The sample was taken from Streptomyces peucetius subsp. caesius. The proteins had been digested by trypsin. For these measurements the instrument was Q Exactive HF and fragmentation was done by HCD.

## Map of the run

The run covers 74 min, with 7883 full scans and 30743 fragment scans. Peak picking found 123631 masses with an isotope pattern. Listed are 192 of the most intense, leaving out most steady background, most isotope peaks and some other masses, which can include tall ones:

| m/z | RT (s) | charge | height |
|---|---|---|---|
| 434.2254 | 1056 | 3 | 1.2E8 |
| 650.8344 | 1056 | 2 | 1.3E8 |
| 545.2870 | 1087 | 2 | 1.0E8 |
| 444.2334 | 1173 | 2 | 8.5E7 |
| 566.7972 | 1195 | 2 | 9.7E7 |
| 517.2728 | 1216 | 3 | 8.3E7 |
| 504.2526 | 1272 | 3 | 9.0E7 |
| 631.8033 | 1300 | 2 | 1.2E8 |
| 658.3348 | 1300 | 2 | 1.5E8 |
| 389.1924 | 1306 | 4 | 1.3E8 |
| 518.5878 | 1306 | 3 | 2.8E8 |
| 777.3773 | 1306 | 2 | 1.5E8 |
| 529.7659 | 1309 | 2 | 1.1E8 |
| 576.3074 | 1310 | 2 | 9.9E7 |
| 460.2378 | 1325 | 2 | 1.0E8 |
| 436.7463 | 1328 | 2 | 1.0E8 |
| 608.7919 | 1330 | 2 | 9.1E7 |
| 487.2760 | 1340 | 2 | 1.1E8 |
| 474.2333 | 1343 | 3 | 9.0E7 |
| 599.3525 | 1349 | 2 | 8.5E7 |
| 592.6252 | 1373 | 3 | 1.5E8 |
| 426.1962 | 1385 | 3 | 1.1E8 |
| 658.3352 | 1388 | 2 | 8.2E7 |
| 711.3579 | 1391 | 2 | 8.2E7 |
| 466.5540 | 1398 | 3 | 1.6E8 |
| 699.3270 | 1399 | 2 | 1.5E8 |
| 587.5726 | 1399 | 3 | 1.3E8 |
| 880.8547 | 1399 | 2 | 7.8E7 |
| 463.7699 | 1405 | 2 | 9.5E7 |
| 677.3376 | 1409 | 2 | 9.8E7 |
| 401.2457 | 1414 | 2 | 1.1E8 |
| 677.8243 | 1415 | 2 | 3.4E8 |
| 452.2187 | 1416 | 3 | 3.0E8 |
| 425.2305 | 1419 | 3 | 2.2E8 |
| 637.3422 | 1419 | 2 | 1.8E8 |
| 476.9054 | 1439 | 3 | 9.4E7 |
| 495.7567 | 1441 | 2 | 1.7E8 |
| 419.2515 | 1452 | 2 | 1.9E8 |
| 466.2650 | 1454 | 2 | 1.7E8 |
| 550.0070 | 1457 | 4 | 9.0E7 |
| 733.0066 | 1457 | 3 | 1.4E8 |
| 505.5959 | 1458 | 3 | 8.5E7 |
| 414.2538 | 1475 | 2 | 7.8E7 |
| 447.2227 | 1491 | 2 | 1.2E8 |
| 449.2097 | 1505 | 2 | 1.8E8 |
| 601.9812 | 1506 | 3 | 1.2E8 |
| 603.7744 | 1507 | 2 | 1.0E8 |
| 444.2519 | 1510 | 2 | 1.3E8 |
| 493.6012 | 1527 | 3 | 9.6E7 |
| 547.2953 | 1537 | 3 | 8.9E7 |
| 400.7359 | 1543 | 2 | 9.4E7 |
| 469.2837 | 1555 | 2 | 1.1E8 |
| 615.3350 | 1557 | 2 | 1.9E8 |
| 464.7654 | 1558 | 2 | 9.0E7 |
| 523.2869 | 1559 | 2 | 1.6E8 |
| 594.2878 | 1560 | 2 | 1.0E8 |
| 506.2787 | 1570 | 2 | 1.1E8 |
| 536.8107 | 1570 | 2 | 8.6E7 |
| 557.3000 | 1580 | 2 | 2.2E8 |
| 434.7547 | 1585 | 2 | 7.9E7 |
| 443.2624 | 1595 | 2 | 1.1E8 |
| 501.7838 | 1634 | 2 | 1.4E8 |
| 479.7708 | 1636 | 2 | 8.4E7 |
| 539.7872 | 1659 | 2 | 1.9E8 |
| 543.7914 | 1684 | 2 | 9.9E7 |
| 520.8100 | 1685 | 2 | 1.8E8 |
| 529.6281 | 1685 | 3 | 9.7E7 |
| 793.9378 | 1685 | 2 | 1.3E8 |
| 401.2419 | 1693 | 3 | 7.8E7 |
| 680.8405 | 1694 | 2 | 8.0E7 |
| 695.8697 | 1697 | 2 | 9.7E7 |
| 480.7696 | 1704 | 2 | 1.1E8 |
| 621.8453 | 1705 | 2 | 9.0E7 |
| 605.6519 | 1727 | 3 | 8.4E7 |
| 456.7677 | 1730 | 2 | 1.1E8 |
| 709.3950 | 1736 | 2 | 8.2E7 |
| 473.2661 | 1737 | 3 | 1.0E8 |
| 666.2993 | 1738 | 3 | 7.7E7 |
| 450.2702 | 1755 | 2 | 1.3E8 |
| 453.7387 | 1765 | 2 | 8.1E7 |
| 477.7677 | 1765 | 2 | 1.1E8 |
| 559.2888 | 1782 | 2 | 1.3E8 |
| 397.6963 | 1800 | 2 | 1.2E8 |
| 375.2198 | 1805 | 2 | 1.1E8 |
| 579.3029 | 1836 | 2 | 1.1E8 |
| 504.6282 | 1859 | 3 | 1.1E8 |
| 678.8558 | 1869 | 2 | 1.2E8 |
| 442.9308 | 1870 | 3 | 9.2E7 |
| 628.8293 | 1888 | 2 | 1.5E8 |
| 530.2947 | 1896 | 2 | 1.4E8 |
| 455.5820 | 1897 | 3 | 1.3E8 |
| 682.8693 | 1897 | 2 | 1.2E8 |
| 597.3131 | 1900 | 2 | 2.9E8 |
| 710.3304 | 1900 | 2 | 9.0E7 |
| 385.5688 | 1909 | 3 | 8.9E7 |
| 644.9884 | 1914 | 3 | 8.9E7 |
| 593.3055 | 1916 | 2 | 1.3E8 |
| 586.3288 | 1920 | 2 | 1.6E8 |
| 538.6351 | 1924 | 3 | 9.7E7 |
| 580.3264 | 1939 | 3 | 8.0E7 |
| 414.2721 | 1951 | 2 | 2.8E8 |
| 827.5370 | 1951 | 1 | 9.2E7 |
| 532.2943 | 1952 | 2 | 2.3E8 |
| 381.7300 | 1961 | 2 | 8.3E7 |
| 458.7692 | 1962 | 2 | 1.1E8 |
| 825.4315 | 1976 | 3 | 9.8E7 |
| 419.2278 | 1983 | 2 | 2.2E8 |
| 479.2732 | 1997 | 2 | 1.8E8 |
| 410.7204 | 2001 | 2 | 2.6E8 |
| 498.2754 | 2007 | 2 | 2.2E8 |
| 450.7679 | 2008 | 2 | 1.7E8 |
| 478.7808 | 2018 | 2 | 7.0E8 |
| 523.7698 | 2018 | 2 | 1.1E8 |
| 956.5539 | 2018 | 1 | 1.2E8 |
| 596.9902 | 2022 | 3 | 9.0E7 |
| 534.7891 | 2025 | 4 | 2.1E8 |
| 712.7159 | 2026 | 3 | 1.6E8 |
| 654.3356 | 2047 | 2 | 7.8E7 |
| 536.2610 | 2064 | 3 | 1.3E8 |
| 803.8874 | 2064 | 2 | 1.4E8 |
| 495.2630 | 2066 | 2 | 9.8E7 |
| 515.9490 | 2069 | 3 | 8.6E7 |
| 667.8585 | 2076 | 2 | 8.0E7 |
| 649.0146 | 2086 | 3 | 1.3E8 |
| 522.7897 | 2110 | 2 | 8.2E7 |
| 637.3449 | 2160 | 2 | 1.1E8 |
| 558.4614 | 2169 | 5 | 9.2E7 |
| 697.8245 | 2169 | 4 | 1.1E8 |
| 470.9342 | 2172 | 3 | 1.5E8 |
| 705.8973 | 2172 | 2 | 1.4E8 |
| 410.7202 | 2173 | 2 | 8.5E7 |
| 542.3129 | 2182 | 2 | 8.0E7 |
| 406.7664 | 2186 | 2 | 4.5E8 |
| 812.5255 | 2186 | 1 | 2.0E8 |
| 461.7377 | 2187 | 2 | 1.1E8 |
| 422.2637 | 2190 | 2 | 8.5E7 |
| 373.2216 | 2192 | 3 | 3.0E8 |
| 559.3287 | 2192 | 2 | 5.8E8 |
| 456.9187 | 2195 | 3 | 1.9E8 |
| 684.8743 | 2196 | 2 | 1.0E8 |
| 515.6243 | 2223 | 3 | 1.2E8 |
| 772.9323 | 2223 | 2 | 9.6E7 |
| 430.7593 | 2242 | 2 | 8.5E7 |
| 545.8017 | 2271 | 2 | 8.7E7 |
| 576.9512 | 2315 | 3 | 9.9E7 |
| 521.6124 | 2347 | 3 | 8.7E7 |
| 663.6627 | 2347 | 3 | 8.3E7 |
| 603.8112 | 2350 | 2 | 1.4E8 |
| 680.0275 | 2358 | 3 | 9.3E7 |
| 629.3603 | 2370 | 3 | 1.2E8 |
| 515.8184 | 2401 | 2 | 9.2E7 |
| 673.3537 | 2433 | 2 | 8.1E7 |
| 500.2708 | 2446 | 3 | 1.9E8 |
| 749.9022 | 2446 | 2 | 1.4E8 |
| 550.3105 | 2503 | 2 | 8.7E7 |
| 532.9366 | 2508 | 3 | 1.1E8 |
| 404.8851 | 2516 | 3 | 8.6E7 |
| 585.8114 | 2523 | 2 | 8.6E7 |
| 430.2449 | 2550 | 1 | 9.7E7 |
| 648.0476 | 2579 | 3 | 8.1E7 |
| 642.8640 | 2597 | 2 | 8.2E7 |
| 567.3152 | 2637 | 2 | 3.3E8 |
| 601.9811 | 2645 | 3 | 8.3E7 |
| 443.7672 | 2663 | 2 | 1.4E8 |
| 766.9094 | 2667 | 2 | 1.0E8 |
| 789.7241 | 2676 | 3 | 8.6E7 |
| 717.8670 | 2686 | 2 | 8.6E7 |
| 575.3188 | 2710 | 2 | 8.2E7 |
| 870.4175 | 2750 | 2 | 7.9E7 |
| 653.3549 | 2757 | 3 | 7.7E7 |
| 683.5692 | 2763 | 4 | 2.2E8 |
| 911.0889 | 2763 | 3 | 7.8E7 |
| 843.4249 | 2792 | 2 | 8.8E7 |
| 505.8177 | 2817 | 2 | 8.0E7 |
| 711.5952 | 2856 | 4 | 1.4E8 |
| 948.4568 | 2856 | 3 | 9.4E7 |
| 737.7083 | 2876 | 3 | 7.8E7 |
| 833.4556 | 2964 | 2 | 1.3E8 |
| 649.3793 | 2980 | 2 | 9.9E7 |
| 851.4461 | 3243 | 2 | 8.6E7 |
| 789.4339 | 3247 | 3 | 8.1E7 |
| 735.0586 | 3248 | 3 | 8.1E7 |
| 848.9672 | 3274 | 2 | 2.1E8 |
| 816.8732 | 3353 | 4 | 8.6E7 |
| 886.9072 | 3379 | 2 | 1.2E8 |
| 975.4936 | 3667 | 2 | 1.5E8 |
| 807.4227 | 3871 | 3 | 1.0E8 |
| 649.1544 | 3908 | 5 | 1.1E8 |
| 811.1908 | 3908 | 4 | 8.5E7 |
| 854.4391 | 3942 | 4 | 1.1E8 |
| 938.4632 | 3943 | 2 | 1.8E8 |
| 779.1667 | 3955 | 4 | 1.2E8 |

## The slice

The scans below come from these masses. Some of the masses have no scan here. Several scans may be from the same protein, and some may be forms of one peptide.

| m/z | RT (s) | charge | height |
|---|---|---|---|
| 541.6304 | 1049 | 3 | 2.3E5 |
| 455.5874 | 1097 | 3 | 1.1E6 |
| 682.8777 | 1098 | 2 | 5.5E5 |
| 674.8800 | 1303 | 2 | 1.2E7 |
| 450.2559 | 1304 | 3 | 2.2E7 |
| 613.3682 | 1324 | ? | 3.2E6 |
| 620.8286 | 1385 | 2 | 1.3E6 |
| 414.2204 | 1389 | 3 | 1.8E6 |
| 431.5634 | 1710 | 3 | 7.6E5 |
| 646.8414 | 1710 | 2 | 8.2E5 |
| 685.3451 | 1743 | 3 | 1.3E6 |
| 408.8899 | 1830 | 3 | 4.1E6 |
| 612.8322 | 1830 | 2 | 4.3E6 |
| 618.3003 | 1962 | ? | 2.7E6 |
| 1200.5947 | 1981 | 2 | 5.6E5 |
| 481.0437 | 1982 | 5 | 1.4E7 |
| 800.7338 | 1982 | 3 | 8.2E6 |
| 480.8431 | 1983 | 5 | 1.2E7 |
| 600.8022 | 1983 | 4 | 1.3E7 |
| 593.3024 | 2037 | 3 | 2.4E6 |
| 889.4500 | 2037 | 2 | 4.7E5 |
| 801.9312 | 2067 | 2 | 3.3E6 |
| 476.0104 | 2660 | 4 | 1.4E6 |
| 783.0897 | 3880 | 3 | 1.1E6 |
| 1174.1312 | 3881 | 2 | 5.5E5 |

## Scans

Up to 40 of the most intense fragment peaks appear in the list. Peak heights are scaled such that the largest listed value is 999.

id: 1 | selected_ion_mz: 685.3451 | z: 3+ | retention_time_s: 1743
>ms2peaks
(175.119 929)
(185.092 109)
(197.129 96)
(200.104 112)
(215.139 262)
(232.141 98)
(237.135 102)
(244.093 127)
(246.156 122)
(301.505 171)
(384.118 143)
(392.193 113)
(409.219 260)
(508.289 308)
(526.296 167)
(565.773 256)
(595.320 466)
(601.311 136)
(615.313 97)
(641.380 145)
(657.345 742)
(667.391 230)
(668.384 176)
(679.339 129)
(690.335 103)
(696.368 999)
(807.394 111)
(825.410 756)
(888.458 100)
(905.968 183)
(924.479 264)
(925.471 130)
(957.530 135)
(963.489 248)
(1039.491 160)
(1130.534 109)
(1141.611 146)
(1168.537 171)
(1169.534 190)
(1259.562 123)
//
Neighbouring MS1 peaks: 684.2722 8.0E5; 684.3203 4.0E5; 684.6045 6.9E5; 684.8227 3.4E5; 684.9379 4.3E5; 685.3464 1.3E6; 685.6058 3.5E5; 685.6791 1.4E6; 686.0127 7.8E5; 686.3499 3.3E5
Peak identities:
175.119	y1 +R
246.156	y2 +A
409.219	y3 +Y
508.289	y4 +V
595.320	y5 +S
696.368	y6 +T
825.410	y7 +E
924.479	y8 +V
1168.537	y10 +ED
905.968	y16²⁺
963.489	y17²⁺ +D
244.093	b3 +GAD
1130.534	b11
565.773	b11²⁺
615.313	b12²⁺ +V
392.193	y3-NH3
807.394	y7-H2O
679.339	precursor-H2O³⁺
1169.534	y10+i
First choice: GADGSLRKTEDVETSVYAR, probability 0.99

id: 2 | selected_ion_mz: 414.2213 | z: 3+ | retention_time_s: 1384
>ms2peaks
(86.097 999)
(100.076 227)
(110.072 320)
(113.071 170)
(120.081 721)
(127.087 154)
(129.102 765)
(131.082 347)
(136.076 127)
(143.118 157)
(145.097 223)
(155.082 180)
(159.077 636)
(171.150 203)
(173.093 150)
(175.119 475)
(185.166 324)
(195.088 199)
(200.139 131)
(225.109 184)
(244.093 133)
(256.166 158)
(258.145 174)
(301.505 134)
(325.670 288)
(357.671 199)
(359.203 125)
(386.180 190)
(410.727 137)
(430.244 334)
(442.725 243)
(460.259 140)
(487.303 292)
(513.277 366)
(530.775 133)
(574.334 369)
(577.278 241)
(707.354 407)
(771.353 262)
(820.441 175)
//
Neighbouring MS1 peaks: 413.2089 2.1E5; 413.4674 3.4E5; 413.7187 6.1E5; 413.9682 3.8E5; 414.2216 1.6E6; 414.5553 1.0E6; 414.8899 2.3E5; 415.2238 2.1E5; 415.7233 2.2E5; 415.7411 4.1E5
Peak identities:
175.119	y1 +R
430.244	y4 +GPT
577.278	y5 +M[Oxidation]
357.671	y6²⁺ +H
771.353	y7 +G
386.180	y7²⁺
442.725	y8²⁺ +I
159.077	b2 +TG
258.145	b3 +V
513.277	y5-CH4SO
325.670	y6-CH4SO²⁺
820.441	y8-CH4SO
410.727	y8-CH4SO²⁺
131.082	a2
256.166	GVV internal
86.097	imm. L/I
110.072	imm. H
First choice: TGVVIGHM[Oxidation]GPTR, probability 0.99

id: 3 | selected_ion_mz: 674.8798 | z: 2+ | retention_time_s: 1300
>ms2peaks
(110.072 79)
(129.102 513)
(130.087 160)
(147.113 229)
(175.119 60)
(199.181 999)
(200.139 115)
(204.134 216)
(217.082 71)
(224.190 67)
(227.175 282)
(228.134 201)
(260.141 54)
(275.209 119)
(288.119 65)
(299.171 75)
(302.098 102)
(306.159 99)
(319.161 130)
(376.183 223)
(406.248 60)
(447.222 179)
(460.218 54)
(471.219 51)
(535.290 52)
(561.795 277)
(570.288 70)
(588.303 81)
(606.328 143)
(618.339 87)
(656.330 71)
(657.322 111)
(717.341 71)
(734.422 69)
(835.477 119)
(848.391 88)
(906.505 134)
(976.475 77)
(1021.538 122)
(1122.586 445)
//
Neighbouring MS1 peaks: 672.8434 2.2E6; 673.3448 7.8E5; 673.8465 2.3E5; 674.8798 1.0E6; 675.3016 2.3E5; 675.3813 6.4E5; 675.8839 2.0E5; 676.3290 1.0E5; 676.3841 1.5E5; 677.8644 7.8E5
Peak identities:
147.113	y1 +K
275.209	y2 +K
406.248	y3 +M
535.290	y4 +E
606.328	y5 +A
734.422	y6 +K
835.477	y7 +T
906.505	y8 +A
1021.538	y9 +D
1122.586	y10 +T
561.795	y10²⁺
618.339	y11²⁺ +I
227.175	b2 +II
129.102	y1-H2O
130.087	y1-NH3
199.181	a2
200.139	KA internal
217.082	TD internal
260.141	MK internal
288.119	TDA internal
First choice: IITDATKAEMKK, probability 0.99

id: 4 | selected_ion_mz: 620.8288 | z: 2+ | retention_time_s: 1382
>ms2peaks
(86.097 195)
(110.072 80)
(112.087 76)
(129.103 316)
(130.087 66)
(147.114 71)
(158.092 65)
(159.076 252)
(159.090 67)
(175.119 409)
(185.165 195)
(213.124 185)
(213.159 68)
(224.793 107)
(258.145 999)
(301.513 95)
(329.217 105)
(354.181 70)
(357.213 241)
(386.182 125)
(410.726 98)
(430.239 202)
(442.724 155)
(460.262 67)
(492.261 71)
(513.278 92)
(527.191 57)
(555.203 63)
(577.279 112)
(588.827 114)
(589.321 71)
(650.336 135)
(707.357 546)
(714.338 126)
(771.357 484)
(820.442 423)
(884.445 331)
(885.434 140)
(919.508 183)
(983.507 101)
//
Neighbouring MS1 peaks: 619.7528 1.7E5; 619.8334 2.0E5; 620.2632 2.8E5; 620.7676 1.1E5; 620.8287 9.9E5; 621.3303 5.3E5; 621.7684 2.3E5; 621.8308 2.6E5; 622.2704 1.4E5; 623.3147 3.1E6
The same neutral mass as scan 2, at another charge and at about the same time. The peaks in common include that scan's b2, b3, y1, y4, y5, y7, y7²⁺ and y8²⁺.
Peak identities:
175.119	y1 +R
430.239	y4 +GPT
577.279	y5 +M[Oxidation]
714.338	y6 +H
771.357	y7 +G
386.182	y7²⁺
884.445	y8 +I
442.724	y8²⁺
983.507	y9 +V
492.261	y9²⁺
159.076	b2 +TG
258.145	b3 +V
357.213	b4 +V
158.092	y1-NH3
513.278	y5-CH4SO
650.336	y6-CH4SO
707.357	y7-CH4SO
354.181	y7-CH4SO²⁺
820.442	y8-CH4SO
410.726	y8-CH4SO²⁺
919.508	y9-CH4SO
460.262	y9-CH4SO²⁺
329.217	a4
588.827	precursor-CH4SO²⁺
185.165	VI-CO internal
213.159	VI internal
86.097	imm. L/I
110.072	imm. H
112.087	imm. R-NH3
First choice: TGVVIGHM[Oxidation]GPTR, probability 0.99

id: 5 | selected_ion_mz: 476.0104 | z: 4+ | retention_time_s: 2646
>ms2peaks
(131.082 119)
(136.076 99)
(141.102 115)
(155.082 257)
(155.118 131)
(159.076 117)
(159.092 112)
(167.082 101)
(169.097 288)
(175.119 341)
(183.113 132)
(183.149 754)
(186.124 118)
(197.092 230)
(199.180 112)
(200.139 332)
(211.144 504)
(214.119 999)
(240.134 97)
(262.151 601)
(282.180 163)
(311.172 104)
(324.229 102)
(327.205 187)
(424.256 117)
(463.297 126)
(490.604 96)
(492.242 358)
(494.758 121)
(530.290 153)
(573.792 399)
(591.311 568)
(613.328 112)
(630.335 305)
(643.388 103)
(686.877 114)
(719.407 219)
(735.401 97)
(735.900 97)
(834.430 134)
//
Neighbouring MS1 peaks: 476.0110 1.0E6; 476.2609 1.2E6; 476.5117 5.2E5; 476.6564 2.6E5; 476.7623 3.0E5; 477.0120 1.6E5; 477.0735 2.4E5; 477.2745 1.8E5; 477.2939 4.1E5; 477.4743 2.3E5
Peak identities: nothing assigned
First choice: no confident match

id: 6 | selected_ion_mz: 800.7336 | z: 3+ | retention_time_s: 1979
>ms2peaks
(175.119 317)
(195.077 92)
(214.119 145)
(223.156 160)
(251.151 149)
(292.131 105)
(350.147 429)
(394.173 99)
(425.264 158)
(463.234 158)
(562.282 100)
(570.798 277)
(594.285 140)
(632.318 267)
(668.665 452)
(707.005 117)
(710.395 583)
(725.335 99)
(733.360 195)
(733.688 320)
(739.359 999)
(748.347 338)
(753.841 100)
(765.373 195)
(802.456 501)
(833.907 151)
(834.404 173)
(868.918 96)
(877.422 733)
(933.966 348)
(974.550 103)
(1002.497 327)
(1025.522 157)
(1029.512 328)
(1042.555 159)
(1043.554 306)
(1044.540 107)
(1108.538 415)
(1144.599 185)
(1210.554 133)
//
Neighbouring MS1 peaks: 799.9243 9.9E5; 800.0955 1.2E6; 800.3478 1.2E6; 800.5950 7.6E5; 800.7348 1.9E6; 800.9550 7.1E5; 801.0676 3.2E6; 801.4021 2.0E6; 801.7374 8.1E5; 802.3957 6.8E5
Peak identities:
175.119	y1 +R
425.264	y3 +HL
710.395	y6 +GVE
765.373	y14²⁺
833.907	y15²⁺ +H
877.422	y16²⁺ +S
933.966	y17²⁺ +I
1002.497	y18²⁺ +H
707.005	y19³⁺ +D
1108.538	y20²⁺ +P
739.359	y20³⁺
1029.512	b10
868.918	y16-NH3²⁺
350.147	PDH internal
463.234	IPDH internal
834.404	y15²⁺+i
First choice: AIPDHISHGTRADGFDGVEHLR, probability 0.90

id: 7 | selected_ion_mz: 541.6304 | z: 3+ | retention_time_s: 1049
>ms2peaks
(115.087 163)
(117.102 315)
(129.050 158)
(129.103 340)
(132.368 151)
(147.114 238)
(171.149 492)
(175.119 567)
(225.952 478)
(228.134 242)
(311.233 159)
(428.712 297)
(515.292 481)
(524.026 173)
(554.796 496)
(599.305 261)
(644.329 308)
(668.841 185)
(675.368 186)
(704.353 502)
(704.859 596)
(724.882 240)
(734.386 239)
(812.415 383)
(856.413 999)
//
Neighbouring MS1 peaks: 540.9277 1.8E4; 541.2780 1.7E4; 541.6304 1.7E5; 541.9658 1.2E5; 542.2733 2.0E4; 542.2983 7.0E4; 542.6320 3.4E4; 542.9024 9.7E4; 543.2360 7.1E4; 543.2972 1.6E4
Peak identities: nothing assigned
First choice: no reliable match

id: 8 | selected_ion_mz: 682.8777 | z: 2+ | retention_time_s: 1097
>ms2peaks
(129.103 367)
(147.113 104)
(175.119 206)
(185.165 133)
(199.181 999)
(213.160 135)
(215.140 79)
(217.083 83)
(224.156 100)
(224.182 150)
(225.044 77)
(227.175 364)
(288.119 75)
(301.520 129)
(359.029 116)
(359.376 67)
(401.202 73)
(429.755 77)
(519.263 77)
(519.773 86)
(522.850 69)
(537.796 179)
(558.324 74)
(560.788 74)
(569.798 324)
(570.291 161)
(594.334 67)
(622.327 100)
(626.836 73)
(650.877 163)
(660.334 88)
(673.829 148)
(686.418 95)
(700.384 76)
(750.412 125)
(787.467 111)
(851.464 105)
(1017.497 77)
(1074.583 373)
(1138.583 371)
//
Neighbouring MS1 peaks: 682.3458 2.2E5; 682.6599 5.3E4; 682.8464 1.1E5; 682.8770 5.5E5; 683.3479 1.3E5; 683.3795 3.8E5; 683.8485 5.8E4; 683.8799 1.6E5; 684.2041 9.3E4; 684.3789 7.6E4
Compared with scan 3, the neutral mass is about 16.00 Da heavier. Recurring here: that scan's b2 and y1. Moved by the same mass, divided by the ion's charge: that scan's y5 to 622.327, y6 to 750.412, y7 to 851.464, y10 to 1138.583, y10²⁺ to 569.798.
Peak identities:
147.113	y1 +K
622.327	y5
750.412	y6 +K
851.464	y7 +T
519.263	y9²⁺ +DA
1138.583	y10 +T
569.798	y10²⁺
227.175	b2 +II
129.103	y1-H2O
558.324	y5-CH4SO
686.418	y6-CH4SO
787.467	y7-CH4SO
1074.583	y10-CH4SO
537.796	y10-CH4SO²⁺
560.788	y10-H2O²⁺
199.181	a2
650.877	precursor-CH4SO²⁺
215.140	IT internal
217.083	TD internal
288.119	TDA internal
401.202	ITDA internal
First choice: IITDATKAEM[Oxidation]KK, probability 0.99

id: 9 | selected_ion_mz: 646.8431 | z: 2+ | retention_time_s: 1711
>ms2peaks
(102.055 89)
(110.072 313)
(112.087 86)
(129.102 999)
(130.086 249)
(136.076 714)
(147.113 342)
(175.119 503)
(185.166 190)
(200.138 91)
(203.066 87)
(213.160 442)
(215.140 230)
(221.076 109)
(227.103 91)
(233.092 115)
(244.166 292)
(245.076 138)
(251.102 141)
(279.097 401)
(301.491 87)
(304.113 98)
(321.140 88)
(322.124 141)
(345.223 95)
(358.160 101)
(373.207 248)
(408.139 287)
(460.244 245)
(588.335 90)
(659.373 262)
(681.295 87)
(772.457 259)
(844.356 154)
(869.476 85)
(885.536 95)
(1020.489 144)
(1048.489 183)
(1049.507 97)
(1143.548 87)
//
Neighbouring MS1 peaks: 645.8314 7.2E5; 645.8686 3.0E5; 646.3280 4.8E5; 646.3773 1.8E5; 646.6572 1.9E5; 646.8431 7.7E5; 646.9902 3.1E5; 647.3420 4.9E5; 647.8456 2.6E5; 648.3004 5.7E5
Peak identities:
147.113	y1 +K
373.207	y3 +PE
460.244	y4 +S
588.335	y5 +K
659.373	y6 +A
772.457	y7 +L
885.536	y8 +L
279.097	b2 +YD
408.139	b3 +E
129.102	y1-H2O
130.086	y1-NH3
251.102	a2
358.160	DEL internal
102.055	imm. E
136.076	imm. Y
First choice: YDELLAKSPEK, probability 0.99

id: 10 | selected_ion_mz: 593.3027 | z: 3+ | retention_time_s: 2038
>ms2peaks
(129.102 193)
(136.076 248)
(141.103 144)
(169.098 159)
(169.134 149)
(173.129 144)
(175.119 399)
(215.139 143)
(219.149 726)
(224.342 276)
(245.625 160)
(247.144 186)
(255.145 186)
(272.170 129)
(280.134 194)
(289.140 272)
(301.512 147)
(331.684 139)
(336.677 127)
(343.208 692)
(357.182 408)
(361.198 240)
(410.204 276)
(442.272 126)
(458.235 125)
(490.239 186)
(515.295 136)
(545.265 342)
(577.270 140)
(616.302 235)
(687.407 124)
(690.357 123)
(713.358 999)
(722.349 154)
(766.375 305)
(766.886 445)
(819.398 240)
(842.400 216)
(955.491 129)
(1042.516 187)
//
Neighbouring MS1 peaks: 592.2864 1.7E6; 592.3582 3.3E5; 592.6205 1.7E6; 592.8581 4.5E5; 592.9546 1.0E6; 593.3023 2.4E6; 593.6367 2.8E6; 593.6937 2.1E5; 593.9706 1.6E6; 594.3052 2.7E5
Peak identities:
175.119	y1 +R
272.170	y2 +P
343.208	y3 +A
458.235	y4 +D
545.265	y5 +S
616.302	y6 +A
713.358	y7 +P
357.182	y7²⁺
842.400	y8 +E
955.491	y9 +L
1042.516	y10 +S
766.375	y15²⁺
247.144	b2 +FV
255.145	y2-NH3
219.149	a2
141.103	PA-CO internal
169.098	PA internal
490.239	PPTGH internal
577.270	PPTGHS internal
First choice: FVPPTGHSLEPASDAPR, probability 0.99

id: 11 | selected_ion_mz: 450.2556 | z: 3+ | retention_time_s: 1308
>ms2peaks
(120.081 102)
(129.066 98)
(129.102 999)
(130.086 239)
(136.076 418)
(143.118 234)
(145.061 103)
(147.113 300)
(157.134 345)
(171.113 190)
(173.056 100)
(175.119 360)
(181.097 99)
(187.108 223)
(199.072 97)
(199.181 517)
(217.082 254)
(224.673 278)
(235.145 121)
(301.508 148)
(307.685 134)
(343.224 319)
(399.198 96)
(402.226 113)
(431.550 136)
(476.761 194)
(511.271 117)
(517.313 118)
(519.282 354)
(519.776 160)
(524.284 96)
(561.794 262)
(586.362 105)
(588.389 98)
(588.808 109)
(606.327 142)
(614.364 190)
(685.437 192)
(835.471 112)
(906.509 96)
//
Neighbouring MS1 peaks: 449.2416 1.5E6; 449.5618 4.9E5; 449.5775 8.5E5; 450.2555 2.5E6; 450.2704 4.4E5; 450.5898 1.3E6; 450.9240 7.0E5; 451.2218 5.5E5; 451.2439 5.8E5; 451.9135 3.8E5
Same neutral mass as scan 3, in a different charge state and at about the same time. Recurring here: that scan's y1, y5, y7, y8 and y10²⁺.
Peak identities:
147.113	y1 +K
606.327	y5
835.471	y7 +TK
906.509	y8 +A
511.271	y9²⁺ +D
561.794	y10²⁺ +T
129.102	y1-H2O
130.086	y1-NH3
199.181	a2
First choice: IITDATKAEMKK, probability 0.99

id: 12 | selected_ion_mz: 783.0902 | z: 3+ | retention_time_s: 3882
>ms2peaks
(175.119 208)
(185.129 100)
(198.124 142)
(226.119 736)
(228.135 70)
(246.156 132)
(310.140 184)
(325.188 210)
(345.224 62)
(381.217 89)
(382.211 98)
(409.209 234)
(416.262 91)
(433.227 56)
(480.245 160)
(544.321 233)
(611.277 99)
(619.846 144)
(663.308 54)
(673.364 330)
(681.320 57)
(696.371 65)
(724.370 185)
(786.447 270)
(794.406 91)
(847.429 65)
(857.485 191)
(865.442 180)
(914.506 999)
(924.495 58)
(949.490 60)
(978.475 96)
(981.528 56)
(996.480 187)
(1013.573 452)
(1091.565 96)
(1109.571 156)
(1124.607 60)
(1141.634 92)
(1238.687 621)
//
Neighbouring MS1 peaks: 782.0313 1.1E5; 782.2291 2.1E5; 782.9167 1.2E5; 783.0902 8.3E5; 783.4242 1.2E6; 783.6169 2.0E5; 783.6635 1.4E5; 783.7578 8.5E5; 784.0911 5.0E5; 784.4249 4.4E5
Peak identities:
175.119	y1 +R
246.156	y2 +A
345.224	y3 +V
416.262	y4 +A
544.321	y5 +Q
673.364	y6 +E
786.447	y7 +I
857.485	y8 +A
914.506	y9 +G
1013.573	y10 +V
1141.634	y11 +Q
1238.687	y12 +P
619.846	y12²⁺
981.528	y19²⁺
185.129	b2 +IA
794.406	b9
865.442	b10 +A
996.480	b11 +M
1109.571	b12 +L
1124.607	y11-NH3
924.495	y18-NH3²⁺
847.429	b10-H2O
978.475	b11-H2O
1091.565	b12-H2O
198.124	PQ-CO internal
226.119	PQ internal
228.135	QV internal
310.140	PPD internal
325.188	PQV internal
382.211	PQVG internal
409.209	PPDV internal
480.245	PPDVA internal
First choice: IAGGSPPDVAMLPQVGAIEQAVAR, probability 0.99

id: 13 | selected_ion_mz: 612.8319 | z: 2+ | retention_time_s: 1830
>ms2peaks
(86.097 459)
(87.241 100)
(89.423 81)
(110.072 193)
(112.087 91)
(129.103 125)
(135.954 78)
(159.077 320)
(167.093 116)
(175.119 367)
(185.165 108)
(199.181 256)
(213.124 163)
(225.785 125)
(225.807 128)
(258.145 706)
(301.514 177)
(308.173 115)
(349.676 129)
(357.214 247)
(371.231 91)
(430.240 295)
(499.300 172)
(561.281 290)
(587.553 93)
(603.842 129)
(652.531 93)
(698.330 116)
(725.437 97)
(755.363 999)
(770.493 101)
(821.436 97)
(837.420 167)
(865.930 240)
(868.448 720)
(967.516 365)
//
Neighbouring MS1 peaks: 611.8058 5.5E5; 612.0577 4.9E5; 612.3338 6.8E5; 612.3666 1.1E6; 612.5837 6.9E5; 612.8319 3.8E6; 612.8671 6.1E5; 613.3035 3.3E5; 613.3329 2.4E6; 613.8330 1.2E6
Relative to scan 2, this peptide measures about 15.99 Da lighter. Recurring here: scan 2's b2, b3, y1 and y4. Shifted by that mass, divided by the ion's charge: that scan's y5 to 561.281, y6²⁺ to 349.676, y7 to 755.363.
Peak identities:
175.119	y1 +R
430.240	y4 +GPT
561.281	y5 +M
349.676	y6²⁺ +H
755.363	y7 +G
868.448	y8 +I
967.516	y9 +V
159.077	b2 +TG
258.145	b3 +V
357.214	b4 +V
308.173	IGH internal
86.097	imm. L/I
110.072	imm. H
112.087	imm. R-NH3
First choice: TGVVIGHMGPTR, probability 0.99

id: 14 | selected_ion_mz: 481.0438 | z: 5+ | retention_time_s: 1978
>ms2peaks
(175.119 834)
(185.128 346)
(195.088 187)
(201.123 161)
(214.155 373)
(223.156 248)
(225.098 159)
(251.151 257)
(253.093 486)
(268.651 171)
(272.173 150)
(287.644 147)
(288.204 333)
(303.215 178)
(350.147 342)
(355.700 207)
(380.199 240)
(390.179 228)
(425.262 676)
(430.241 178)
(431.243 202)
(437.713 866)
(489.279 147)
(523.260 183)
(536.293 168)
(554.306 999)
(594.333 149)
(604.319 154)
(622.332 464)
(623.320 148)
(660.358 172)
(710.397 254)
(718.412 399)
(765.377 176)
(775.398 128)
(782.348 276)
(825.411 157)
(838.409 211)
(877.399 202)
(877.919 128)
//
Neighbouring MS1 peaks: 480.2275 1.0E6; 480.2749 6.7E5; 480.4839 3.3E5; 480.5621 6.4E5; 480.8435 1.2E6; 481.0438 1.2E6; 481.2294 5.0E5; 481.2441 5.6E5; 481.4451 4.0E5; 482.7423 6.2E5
Peak identities:
175.119	y1 +R
288.204	y2 +L
425.262	y3 +H
554.306	y4 +E
710.397	y6 +GV
355.700	y6²⁺
825.411	y7 +D
765.377	y14²⁺
185.128	b2 +AI
536.293	y4-H2O
268.651	y4-H2O²⁺
350.147	PDH internal
First choice: AIPDHISHGTRADGFDGVEHLR picked at isotope +1, probability 0.90

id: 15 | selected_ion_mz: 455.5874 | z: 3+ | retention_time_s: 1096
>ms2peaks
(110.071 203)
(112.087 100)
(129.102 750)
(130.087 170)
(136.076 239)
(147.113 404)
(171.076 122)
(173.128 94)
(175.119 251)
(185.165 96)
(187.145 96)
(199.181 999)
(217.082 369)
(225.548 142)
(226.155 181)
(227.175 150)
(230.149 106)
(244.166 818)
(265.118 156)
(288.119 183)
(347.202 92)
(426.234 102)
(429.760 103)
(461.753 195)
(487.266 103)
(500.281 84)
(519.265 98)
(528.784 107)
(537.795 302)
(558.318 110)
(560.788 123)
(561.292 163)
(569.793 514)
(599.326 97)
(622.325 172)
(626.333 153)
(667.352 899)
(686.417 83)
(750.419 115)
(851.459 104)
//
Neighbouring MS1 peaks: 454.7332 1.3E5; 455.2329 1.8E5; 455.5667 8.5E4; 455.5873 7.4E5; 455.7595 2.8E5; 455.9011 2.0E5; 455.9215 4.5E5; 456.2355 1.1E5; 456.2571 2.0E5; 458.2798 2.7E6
Same neutral mass as scan 8, in a different charge state and at about the same time. Shared peaks include that scan's b2, y1, y5, y6, y7, y9²⁺ and y10²⁺.
Peak identities:
147.113	y1 +K
622.325	y5
750.419	y6 +K
851.459	y7 +T
426.234	y7²⁺
461.753	y8²⁺ +A
519.265	y9²⁺ +D
569.793	y10²⁺ +T
626.333	y11²⁺ +I
227.175	b2 +II
129.102	y1-H2O
130.087	y1-NH3
686.417	y6-CH4SO
487.266	y9-CH4SO²⁺
537.795	y10-CH4SO²⁺
560.788	y10-H2O²⁺
199.181	a2
288.119	TDA internal
561.292	y10-H2O²⁺+i
First choice: IITDATKAEM[Oxidation]KK, probability 0.99

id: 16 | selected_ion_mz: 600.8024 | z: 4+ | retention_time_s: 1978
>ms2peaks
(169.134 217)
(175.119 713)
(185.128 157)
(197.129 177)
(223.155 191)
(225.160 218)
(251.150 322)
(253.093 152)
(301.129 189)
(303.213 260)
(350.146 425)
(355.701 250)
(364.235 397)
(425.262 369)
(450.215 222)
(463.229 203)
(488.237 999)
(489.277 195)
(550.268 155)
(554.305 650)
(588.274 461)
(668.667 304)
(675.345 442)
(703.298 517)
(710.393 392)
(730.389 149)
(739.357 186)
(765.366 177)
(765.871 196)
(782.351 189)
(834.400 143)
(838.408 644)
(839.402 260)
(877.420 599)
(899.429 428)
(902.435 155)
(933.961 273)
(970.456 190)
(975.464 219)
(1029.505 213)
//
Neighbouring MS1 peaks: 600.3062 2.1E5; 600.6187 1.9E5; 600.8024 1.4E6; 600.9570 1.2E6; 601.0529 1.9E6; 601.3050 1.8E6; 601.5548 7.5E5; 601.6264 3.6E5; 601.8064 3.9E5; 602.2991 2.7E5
The same neutral mass as scan 6, at another charge and at about the same time. Recurring here: scan 6's b10, y1, y3, y6, y16²⁺, y17²⁺ and y20³⁺.
Peak identities:
175.119	y1 +R
425.262	y3 +HL
554.305	y4 +E
710.393	y6 +GV
355.701	y6²⁺
877.420	y16²⁺
933.961	y17²⁺ +I
668.667	y18³⁺ +H
739.357	y20³⁺ +PD
185.128	b2 +AI
1029.505	b10
350.146	PDH internal
463.229	IPDH internal
First choice: AIPDHISHGTRADGFDGVEHLR, probability 0.90
Another precursor seems to contribute: DGPPEVHVAPVDGGPSDR, charge 3, m/z 600.96; its peaks: y6 588.274, y7 703.298, b9 902.435, y10 970.456

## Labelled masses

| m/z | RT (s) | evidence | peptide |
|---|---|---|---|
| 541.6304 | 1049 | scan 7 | no label |
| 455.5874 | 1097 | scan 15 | IITDATKAEM[Oxidation]KK |
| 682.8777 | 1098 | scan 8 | IITDATKAEM[Oxidation]KK |
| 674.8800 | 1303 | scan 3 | IITDATKAEMKK |
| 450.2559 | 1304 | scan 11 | IITDATKAEMKK |
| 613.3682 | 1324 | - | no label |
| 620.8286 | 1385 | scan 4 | TGVVIGHM[Oxidation]GPTR |
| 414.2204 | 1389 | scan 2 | TGVVIGHM[Oxidation]GPTR |
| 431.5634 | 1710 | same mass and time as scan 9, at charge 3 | YDELLAKSPEK |
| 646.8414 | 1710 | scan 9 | YDELLAKSPEK |
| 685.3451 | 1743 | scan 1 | GADGSLRKTEDVETSVYAR |
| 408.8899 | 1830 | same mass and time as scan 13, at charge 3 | TGVVIGHMGPTR |
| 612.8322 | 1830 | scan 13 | TGVVIGHMGPTR |
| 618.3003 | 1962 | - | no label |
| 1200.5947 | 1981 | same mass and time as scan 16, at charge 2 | AIPDHISHGTRADGFDGVEHLR |
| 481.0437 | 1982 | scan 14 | AIPDHISHGTRADGFDGVEHLR picked at isotope +1 |
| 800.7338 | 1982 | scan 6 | AIPDHISHGTRADGFDGVEHLR |
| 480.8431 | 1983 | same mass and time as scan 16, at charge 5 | AIPDHISHGTRADGFDGVEHLR |
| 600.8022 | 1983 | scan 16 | AIPDHISHGTRADGFDGVEHLR |
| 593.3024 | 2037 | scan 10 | FVPPTGHSLEPASDAPR |
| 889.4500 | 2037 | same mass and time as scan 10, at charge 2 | FVPPTGHSLEPASDAPR |
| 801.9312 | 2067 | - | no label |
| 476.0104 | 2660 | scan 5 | no label |
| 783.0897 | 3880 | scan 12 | IAGGSPPDVAMLPQVGAIEQAVAR |
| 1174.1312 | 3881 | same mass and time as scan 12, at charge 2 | IAGGSPPDVAMLPQVGAIEQAVAR |